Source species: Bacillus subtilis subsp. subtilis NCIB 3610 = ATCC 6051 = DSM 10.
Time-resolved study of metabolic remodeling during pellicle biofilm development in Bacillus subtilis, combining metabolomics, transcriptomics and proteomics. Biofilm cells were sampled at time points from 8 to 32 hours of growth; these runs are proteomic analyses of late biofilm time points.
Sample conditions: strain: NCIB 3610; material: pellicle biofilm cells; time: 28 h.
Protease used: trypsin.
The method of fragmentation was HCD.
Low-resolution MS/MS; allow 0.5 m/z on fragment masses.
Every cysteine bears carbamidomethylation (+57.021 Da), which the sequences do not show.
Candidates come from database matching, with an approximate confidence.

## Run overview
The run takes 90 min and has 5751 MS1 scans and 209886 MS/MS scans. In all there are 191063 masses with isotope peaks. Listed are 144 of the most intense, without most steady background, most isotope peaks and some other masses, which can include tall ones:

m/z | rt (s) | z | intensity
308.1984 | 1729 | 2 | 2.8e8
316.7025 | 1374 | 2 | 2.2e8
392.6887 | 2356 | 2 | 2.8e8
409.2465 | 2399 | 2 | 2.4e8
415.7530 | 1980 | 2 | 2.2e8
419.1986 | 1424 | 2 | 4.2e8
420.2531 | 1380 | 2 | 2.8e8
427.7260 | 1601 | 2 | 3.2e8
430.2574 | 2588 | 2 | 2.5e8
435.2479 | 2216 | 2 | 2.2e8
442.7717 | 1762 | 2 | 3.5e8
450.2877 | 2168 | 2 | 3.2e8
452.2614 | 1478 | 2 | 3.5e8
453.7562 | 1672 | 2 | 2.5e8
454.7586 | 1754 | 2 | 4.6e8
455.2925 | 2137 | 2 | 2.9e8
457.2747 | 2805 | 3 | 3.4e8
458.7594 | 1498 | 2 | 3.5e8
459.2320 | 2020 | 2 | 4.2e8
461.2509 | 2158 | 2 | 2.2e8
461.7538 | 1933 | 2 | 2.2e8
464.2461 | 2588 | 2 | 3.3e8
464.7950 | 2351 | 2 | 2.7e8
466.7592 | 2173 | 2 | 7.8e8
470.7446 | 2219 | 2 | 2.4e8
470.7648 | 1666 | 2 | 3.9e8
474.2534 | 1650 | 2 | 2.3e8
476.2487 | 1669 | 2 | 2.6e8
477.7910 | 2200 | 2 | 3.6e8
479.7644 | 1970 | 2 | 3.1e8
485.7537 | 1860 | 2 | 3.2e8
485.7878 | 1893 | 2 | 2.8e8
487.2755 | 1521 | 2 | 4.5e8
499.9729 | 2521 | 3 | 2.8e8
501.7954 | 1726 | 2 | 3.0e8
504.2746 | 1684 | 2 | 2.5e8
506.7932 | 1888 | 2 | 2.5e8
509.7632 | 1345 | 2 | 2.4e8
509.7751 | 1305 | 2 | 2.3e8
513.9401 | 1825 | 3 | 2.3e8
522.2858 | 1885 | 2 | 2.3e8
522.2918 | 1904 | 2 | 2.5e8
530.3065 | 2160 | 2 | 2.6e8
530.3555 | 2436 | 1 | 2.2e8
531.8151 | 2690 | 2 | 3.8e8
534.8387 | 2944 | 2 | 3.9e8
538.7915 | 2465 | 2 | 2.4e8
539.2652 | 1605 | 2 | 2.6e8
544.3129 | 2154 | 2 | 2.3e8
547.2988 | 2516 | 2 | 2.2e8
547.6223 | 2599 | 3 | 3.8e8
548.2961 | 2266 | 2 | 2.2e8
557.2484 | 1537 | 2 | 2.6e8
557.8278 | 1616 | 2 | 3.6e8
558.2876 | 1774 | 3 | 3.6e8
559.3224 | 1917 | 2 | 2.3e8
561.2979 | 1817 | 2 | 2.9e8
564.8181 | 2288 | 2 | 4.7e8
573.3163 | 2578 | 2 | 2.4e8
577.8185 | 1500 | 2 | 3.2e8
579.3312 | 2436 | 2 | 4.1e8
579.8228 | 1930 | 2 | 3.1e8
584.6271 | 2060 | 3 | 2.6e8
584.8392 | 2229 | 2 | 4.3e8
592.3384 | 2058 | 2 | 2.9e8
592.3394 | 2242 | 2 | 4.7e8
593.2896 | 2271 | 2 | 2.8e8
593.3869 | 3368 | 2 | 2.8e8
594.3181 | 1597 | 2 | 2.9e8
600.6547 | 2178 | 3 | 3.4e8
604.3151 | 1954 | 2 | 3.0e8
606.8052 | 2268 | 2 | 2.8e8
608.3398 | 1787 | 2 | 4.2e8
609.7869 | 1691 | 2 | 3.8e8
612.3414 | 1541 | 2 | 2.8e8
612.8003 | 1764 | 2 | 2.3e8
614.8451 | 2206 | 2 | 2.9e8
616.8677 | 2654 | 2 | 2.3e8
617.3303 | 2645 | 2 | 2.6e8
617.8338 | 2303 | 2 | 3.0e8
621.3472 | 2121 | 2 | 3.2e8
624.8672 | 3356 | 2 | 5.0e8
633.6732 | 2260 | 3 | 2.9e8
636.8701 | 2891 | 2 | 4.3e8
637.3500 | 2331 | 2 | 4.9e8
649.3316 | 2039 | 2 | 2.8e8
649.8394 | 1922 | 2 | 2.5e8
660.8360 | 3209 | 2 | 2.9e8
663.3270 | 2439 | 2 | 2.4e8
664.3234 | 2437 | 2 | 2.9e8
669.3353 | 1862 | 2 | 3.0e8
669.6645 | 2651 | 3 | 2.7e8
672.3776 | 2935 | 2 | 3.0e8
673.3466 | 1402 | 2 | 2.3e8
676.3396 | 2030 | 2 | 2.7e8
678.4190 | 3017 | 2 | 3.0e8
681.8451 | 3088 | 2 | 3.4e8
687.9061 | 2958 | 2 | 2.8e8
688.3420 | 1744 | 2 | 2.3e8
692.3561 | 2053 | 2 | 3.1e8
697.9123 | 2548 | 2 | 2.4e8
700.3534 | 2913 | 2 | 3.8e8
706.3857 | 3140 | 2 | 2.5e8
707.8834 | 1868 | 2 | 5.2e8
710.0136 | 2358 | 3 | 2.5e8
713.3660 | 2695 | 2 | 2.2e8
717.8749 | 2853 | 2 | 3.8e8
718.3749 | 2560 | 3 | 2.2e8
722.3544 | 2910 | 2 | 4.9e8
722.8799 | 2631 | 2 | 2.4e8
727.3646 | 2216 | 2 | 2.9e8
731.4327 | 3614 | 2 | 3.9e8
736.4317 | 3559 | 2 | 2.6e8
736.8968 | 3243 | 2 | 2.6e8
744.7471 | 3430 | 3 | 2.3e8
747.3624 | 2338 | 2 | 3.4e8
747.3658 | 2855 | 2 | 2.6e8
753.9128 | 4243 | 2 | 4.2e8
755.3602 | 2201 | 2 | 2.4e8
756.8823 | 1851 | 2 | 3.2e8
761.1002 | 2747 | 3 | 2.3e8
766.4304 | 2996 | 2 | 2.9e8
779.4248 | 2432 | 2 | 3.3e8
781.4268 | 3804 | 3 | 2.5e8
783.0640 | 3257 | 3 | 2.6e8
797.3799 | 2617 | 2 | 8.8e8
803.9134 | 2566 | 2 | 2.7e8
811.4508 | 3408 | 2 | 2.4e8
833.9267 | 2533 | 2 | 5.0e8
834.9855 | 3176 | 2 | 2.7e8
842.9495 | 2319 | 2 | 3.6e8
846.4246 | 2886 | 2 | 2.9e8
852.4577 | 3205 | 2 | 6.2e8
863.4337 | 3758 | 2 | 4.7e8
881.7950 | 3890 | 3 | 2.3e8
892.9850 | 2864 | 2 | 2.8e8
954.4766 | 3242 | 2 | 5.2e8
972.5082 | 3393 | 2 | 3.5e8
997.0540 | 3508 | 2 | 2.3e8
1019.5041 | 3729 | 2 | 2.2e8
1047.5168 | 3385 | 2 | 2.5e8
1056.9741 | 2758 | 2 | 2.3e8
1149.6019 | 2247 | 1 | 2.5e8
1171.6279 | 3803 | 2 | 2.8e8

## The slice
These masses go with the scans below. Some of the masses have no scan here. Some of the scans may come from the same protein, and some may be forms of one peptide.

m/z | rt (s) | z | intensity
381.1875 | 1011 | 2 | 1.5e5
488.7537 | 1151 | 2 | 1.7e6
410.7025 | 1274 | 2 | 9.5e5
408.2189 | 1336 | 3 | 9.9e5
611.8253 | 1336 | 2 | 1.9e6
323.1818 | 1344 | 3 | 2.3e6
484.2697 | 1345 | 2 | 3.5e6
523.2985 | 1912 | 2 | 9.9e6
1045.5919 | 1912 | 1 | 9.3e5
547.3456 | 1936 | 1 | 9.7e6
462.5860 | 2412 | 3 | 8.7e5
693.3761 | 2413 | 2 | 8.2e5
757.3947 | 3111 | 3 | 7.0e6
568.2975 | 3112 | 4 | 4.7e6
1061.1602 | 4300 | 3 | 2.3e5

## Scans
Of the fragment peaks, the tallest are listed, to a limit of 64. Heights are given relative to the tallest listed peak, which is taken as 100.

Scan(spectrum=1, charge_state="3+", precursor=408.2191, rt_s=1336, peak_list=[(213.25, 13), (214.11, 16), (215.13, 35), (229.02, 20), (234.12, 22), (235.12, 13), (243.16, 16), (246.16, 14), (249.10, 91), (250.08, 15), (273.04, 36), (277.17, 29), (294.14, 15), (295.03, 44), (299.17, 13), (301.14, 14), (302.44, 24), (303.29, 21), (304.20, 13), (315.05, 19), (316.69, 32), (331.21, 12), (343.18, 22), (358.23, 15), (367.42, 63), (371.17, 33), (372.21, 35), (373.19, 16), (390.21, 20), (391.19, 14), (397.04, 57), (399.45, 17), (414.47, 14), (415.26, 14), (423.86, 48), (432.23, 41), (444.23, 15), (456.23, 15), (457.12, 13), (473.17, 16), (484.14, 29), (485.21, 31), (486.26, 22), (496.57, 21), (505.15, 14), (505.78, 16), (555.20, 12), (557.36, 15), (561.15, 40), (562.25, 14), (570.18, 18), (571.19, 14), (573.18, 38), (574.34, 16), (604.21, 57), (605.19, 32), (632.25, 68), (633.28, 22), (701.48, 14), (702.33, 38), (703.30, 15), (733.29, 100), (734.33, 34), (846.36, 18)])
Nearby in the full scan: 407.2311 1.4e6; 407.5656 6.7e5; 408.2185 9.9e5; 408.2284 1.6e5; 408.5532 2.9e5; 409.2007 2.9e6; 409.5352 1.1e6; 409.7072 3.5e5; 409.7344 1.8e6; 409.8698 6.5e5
Assigned peaks: 432.23 y3+; 561.15 y4+; 632.25 y5+; 316.69 y5++; 733.29 y6+; 367.42 y6++; 846.36 y7+; 423.86 y7++; 505.15 y8++; 214.11 b2+; 473.17 b4-NH3+; 562.25 y4+ 13C; 633.28 y5+ 13C; 734.33 y6+ 13C
Proposed sequence: NVYLTAEERK (0.99)
From: Pantothenate synthetase (panC, P52998)

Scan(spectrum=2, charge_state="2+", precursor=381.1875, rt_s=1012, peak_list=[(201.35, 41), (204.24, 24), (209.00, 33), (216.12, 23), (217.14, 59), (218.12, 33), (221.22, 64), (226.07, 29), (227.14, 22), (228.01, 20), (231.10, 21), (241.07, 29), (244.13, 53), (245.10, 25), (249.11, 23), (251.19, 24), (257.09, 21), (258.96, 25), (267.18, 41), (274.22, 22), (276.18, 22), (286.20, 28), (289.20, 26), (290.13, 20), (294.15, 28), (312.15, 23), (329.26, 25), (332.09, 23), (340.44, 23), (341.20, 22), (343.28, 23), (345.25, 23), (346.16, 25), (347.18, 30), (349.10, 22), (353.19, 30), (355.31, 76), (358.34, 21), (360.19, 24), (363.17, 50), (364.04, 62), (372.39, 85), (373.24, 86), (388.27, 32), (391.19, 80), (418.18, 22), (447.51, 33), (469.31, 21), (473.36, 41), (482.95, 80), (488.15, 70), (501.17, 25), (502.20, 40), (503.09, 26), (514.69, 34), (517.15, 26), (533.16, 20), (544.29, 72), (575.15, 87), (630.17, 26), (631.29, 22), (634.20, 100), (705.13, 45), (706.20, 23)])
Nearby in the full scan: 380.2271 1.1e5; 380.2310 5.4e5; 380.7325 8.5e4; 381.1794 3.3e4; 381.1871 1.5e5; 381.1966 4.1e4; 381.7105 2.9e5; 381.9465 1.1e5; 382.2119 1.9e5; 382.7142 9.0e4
Assigned peaks: -
Proposed sequence: not identified

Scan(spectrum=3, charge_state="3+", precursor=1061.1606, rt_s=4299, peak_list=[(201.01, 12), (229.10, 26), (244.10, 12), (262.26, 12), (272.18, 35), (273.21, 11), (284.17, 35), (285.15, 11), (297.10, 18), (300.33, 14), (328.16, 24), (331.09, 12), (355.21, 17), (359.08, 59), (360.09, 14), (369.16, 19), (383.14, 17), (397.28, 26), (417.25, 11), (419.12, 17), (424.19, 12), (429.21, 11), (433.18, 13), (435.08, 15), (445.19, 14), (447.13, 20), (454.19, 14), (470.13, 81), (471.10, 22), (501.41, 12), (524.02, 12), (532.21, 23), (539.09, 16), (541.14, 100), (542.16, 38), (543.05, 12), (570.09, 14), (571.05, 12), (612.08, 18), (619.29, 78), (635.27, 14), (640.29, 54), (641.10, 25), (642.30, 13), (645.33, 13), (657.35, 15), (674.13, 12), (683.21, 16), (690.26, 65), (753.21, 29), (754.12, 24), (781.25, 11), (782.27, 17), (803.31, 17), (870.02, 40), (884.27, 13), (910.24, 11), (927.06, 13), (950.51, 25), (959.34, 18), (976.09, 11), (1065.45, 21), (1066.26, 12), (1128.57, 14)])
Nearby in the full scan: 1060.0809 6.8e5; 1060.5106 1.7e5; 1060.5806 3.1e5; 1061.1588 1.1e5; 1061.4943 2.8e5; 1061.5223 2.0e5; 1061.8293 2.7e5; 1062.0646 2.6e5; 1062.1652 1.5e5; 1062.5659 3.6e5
Assigned peaks: 272.18 y2+; 435.08 y3+; 635.27 y5+; 782.27 y6+; 619.29 y10++; 976.09 y17++; 355.21 b3+; 470.13 b4+; 541.14 b5+; 640.29 b6+; 884.27 b8+; 417.25 y3-H2O+; 471.10 b4+ 13C; 542.16 b5+ 13C; 641.10 b6+ 13C
Proposed sequence: [-17.0265]-QENDAVIMSIFVNPAQFGPNEDFEAYPR (0.90)
From: Pantothenate synthetase (panC, P52998)

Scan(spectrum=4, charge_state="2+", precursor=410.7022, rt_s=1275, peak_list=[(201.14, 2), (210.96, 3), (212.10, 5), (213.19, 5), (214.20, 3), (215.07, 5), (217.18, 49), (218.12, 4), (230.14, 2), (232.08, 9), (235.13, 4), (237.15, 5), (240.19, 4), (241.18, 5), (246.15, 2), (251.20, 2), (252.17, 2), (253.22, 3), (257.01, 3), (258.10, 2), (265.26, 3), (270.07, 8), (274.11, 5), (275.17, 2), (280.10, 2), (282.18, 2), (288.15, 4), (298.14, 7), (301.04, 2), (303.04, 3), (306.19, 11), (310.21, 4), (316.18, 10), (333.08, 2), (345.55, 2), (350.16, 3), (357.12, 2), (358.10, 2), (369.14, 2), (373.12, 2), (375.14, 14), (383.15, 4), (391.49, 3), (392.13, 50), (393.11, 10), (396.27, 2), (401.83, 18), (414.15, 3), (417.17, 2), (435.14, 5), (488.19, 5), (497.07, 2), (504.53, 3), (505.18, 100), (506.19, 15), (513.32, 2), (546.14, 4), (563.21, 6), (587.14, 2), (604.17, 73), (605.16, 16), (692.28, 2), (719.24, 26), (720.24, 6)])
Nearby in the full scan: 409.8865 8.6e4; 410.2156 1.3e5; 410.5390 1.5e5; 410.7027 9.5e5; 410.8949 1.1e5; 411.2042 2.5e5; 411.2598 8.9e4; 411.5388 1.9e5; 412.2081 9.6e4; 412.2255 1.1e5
Assigned peaks: 232.08 y2+; 392.13 y3+; 505.18 y4+; 604.17 y5+; 719.24 y6+; 217.18 b2+; 316.18 b3+; 375.14 y3-NH3+; 488.19 y4-NH3+; 298.14 b3-H2O+; 288.15 a3+; 401.83 prec-H2O++; 393.11 y3+ 13C; 506.19 y4+ 13C; 605.16 y5+ 13C; 720.24 y6+ 13C
Proposed sequence: TDVLCGR (0.99)
From: Pantothenate synthetase (panC, P52998)

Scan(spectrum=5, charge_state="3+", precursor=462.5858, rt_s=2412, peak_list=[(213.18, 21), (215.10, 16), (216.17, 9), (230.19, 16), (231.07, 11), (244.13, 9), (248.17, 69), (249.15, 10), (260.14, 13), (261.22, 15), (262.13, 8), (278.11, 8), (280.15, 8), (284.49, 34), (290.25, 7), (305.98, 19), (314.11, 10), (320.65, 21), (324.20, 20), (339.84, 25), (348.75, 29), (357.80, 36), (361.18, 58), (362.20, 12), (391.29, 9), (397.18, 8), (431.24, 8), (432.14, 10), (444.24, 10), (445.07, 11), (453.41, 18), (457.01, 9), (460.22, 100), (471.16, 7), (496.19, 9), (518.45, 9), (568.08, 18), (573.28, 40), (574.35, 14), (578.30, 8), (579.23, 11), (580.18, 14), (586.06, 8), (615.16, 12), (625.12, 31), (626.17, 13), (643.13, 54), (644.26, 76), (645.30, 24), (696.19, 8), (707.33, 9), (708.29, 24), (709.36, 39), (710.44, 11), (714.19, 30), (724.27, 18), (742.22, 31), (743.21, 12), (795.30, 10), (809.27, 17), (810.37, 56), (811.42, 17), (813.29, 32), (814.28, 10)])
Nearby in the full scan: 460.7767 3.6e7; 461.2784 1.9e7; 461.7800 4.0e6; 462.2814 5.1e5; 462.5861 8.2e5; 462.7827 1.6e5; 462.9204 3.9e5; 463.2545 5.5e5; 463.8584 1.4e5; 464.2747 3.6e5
Assigned peaks: 248.17 y2+; 361.18 y3+; 460.22 y4+; 573.28 y5+; 644.26 y6+; 471.16 b4+; 586.06 b5+; 643.13 b6+; 742.22 b7+; 813.29 b8+; 278.11 y5-H2O++; 724.27 b7-H2O+; 795.30 b8-H2O+; 362.20 y3+ 13C; 574.35 y5+ 13C; 645.30 y6+ 13C; 743.21 b7+ 13C; 814.28 b8+ 13C
Proposed sequence: EGHFDGVAIVLTK (0.99)
From: Pantothenate synthetase (panC, P52998)

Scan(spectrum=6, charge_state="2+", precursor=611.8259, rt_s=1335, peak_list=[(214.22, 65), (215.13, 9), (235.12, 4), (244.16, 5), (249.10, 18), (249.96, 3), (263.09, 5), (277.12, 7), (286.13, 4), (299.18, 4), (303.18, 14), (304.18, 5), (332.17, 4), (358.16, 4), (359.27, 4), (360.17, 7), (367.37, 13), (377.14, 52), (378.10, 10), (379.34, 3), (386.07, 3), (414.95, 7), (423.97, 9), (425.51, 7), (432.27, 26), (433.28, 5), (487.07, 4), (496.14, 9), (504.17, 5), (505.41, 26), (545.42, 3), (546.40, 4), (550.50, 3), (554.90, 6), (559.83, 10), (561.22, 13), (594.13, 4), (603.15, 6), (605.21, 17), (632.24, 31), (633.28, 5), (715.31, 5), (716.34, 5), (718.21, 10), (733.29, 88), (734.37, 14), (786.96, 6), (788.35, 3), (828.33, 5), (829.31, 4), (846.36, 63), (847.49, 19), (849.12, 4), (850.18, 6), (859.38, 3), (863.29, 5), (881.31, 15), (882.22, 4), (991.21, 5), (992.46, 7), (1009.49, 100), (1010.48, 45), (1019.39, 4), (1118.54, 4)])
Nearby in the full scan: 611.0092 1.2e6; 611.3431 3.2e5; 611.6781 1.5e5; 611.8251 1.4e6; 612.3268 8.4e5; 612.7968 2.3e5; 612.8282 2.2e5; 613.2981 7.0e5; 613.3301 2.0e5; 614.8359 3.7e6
Same neutral mass as scan 1, in a different charge state and at about the same time. The peaks in common include that scan's y3+, y4+, y5+, y6+, y6++, y7+, y7++ and y8++.
Assigned peaks: 303.18 y2+; 432.27 y3+; 561.22 y4+; 632.24 y5+; 733.29 y6+; 367.37 y6++; 846.36 y7+; 423.97 y7++; 1009.49 y8+; 505.41 y8++; 554.90 y9++; 214.22 b2+; 377.14 b3+; 286.13 y2-NH3+; 715.31 y6-H2O+; 828.33 y7-H2O+; 992.46 y8-NH3+; 360.17 b3-NH3+; 378.10 b3+ 13C; 433.28 y3+ 13C; 633.28 y5+ 13C; 734.37 y6+ 13C; 847.49 y7+ 13C; 1010.48 y8+ 13C
Proposed sequence: NVYLTAEERK (0.99)
From: Pantothenate synthetase (panC, P52998)

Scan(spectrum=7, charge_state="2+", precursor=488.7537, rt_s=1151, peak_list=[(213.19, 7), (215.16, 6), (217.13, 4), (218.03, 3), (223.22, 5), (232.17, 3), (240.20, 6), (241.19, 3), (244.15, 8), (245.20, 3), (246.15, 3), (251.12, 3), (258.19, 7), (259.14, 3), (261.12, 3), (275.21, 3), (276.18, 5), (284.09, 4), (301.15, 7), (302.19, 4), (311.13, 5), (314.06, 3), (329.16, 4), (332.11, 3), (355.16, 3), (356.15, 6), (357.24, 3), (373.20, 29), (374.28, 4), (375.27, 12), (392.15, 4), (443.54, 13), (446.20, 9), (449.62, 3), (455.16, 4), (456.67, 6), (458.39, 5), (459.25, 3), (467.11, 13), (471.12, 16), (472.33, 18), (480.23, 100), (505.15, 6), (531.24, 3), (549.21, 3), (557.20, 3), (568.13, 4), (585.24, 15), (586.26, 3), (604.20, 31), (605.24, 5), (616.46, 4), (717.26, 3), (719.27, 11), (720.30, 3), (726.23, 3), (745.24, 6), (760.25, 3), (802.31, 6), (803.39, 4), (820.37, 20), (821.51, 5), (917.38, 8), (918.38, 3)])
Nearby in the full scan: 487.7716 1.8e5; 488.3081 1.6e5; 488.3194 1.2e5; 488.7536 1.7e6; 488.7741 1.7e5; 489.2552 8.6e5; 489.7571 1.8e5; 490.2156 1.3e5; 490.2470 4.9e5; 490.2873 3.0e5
Compared with scan 4, this peptide measures about 156.10 Da heavier. Recurring here: scan 4's y2+, y3+, y4+, y5+ and y6+. Shifted by that mass: that scan's b2+ to 373.20 (b3+ here), b3+ to 472.33 (b4+ here).
Assigned peaks: 232.17 y2+; 392.15 y3+; 505.15 y4+; 604.20 y5+; 719.27 y6+; 820.37 y7+; 258.19 b2+; 373.20 b3+; 472.33 b4+; 585.24 b5+; 745.24 b6+; 355.16 b3-H2O+; 356.15 b3-NH3+; 455.16 b4-NH3+; 717.26 a6+; 374.28 b3+ 13C; 605.24 y5+ 13C; 720.30 y6+ 13C; 821.51 y7+ 13C
Proposed sequence: RTDVLCGR (0.99)
From: Pantothenate synthetase (panC, P52998)

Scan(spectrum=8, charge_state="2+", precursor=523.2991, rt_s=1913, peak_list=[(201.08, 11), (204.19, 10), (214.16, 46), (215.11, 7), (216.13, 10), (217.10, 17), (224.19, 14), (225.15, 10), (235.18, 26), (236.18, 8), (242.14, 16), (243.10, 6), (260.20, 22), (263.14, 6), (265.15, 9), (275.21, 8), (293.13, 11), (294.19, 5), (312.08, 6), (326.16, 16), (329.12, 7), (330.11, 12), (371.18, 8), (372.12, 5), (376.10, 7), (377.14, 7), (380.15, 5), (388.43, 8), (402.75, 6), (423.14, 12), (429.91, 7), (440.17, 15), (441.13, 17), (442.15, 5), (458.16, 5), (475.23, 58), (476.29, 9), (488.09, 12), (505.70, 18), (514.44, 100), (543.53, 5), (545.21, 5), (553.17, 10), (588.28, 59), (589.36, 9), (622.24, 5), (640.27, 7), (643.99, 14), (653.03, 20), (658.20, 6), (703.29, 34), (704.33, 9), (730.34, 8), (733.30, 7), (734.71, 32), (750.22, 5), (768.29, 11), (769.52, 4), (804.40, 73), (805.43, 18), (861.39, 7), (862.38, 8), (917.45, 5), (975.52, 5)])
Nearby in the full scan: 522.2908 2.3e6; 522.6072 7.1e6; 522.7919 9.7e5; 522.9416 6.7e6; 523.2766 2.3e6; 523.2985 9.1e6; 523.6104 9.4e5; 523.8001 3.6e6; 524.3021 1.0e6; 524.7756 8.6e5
Assigned peaks: 260.20 y2+; 475.23 y4+; 588.28 y5+; 703.29 y6+; 804.40 y7+; 402.75 y7++; 917.45 y8+; 242.14 b2+; 458.16 b4+; 658.20 b6+; 371.18 y3-NH3+; 224.19 b2-H2O+; 326.16 b3-NH3+; 440.17 b4-H2O+; 441.13 b4-NH3+; 553.17 b5-H2O+; 640.27 b6-H2O+; 768.29 b7-H2O+; 214.16 a2+; 514.44 prec-H2O++; 442.15 b4-NH3+ 13C; 476.29 y4+ 13C; 589.36 y5+ 13C; 704.33 y6+ 13C; 805.43 y7+ 13C
Proposed sequence: QITDISQLK (0.99)
From: Pantothenate synthetase (panC, P52998)

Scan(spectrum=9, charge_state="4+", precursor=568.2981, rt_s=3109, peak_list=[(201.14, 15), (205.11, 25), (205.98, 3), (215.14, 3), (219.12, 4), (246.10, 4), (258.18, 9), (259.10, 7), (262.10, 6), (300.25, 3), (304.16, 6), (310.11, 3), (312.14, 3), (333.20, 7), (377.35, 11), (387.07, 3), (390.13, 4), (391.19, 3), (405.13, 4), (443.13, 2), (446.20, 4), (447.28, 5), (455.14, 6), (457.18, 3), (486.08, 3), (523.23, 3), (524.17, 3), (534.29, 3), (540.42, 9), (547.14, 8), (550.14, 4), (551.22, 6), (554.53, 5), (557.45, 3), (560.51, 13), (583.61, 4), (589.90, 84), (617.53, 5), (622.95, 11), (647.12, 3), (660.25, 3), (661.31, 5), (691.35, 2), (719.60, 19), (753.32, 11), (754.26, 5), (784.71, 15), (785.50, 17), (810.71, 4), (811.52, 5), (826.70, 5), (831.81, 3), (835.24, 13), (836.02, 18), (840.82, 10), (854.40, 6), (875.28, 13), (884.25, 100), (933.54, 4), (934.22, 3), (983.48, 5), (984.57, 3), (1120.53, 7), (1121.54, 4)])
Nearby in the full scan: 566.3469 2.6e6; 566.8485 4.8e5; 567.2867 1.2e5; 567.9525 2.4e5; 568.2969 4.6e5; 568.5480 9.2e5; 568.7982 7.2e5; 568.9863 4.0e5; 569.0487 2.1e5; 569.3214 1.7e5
Assigned peaks: 262.10 y2+; 333.20 y3+; 446.20 y4+; 547.14 y5+; 660.25 y6+; 854.40 y8+; 983.48 y9+; 1120.53 y10+; 560.51 y10++; 617.53 y11++; 719.60 y13++; 784.71 y14++; 835.24 y15++; 884.25 y16++; 589.90 y16+++; 933.54 y17++; 622.95 y17+++; 201.14 b2+; 258.18 b3+; 405.13 b4+; 875.28 y16-H2O++ or y16-NH3++; 984.57 y9+ 13C; 1121.54 y10+ 13C
Proposed sequence: SIGFVPTMGFLHEGHLTLADK (0.99)
From: Pantothenate synthetase (panC, P52998)

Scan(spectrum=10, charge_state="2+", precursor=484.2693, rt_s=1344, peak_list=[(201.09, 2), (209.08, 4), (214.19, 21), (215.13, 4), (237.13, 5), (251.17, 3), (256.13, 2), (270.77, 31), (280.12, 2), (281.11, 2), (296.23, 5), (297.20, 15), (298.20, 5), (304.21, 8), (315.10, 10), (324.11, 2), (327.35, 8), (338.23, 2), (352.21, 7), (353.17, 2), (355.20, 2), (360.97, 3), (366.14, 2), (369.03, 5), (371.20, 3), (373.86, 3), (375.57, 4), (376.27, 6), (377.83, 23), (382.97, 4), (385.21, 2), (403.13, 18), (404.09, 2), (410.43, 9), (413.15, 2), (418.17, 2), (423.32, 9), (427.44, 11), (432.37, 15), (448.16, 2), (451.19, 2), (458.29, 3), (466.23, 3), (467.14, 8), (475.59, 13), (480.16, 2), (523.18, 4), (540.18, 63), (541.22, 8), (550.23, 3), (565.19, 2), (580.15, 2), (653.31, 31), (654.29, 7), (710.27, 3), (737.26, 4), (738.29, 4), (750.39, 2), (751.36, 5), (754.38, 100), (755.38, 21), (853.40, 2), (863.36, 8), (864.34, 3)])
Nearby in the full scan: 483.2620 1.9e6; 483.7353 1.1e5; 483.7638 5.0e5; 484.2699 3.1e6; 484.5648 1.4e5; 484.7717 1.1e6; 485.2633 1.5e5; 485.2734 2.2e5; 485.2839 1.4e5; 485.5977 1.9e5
Assigned peaks: 304.21 y2+; 403.13 y3+; 540.18 y4+; 270.77 y4++; 653.31 y5+; 754.38 y6+; 377.83 y6++; 427.44 y7++; 214.19 b2+; 315.10 b3+; 565.19 b5+; 523.18 y4-NH3+; 297.20 b3-H2O+; 404.09 y3+ 13C; 541.22 y4+ 13C; 654.29 y5+ 13C; 755.38 y6+ 13C
Proposed sequence: NVTIHVER (0.99)
From: Pantothenate synthetase (panC, P52998)

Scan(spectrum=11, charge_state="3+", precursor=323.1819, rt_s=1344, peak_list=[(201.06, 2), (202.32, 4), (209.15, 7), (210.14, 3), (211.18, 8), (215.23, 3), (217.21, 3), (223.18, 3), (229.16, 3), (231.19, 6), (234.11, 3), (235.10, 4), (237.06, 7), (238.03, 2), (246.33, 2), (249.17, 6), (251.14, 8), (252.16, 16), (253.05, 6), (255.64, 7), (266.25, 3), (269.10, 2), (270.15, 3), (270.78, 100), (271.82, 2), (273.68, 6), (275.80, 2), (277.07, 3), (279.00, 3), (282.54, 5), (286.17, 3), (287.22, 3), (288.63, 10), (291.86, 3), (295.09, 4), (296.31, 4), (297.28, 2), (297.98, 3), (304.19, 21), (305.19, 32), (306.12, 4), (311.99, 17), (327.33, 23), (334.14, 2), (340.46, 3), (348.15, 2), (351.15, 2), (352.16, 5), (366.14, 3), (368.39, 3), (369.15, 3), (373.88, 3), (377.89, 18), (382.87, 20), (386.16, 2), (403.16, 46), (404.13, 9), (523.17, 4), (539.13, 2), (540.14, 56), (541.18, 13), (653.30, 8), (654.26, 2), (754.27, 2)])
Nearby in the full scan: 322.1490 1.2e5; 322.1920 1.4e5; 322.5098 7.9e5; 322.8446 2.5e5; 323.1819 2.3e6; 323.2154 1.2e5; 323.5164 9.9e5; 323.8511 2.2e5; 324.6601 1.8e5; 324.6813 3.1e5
The same neutral mass as scan 10, in a different charge state and at about the same time. The peaks in common include that scan's y2+, y3+, y4+, y4++, y5+, y6+ and y6++.
Assigned peaks: 304.19 y2+; 403.16 y3+; 540.14 y4+; 270.78 y4++; 653.30 y5+; 327.33 y5++; 754.27 y6+; 377.89 y6++; 252.16 y6+++; 404.13 y3+ 13C; 541.18 y4+ 13C; 654.26 y5+ 13C
Proposed sequence: NVTIHVER (0.99)
From: Pantothenate synthetase (panC, P52998)

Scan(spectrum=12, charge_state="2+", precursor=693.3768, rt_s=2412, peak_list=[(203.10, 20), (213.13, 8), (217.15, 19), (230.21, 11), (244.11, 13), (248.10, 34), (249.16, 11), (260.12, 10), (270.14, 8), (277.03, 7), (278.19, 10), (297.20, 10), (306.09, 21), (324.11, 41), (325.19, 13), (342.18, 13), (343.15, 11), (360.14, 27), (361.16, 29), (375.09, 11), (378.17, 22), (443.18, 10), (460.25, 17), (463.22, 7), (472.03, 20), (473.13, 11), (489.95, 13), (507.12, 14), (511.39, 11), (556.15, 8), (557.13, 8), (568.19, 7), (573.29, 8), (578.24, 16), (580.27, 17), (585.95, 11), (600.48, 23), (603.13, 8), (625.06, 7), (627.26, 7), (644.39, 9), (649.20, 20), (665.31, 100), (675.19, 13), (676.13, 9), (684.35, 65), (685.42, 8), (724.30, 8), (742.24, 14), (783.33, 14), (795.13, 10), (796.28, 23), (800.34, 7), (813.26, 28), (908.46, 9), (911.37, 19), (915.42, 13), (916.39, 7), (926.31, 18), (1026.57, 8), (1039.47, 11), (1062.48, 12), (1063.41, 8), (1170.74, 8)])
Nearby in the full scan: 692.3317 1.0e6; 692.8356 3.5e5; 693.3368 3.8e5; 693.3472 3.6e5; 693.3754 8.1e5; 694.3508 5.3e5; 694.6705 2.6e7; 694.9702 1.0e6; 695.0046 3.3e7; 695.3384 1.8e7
The same neutral mass as scan 5, in a different charge state and at about the same time. Shared peaks include scan 5's b7+, b8+, y2+, y3+, y4+, y5+ and y6+.
Assigned peaks: 248.10 y2+; 361.16 y3+; 460.25 y4+; 573.29 y5+; 644.39 y6+; 800.34 y8+; 915.42 y9+; 1062.48 y10+; 600.48 y11++; 324.11 b3+; 742.24 b7+; 813.26 b8+; 926.31 b9+; 627.26 y6-NH3+; 306.09 b3-H2O+; 568.19 b5-H2O+; 625.06 b6-H2O+; 724.30 b7-H2O+; 443.18 a4+ or y4-NH3+; 684.35 prec-H2O++; 916.39 y9+ 13C; 1063.41 y10+ 13C
Proposed sequence: EGHFDGVAIVLTK (0.99)
From: Pantothenate synthetase (panC, P52998)

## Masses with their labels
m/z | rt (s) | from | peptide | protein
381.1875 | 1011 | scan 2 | unknown | -
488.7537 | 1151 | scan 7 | RTDVLCGR | panC
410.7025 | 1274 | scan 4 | TDVLCGR | panC
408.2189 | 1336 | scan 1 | NVYLTAEERK | panC
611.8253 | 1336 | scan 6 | NVYLTAEERK | panC
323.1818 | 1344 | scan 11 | NVTIHVER | panC
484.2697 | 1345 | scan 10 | NVTIHVER | panC
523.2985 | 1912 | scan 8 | QITDISQLK | panC
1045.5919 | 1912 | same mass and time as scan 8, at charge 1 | QITDISQLK | panC
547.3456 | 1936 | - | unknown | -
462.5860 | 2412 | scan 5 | EGHFDGVAIVLTK | panC
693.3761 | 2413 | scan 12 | EGHFDGVAIVLTK | panC
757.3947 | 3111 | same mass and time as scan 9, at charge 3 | SIGFVPTMGFLHEGHLTLADK | panC
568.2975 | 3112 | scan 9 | SIGFVPTMGFLHEGHLTLADK | panC
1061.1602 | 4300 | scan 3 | [-17.0265]-QENDAVIMSIFVNPAQFGPNEDFEAYPR | panC

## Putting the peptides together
- Scans 1, 3, 4, 5, 6, 7, 8, 9, 10, 11 and 12: 8 peptides of Pantothenate synthetase (panC, P52998). These scans cover residues 3-11, 23-43, 46-73, 104-119, 122-134 and 188-197 of its 286 residues.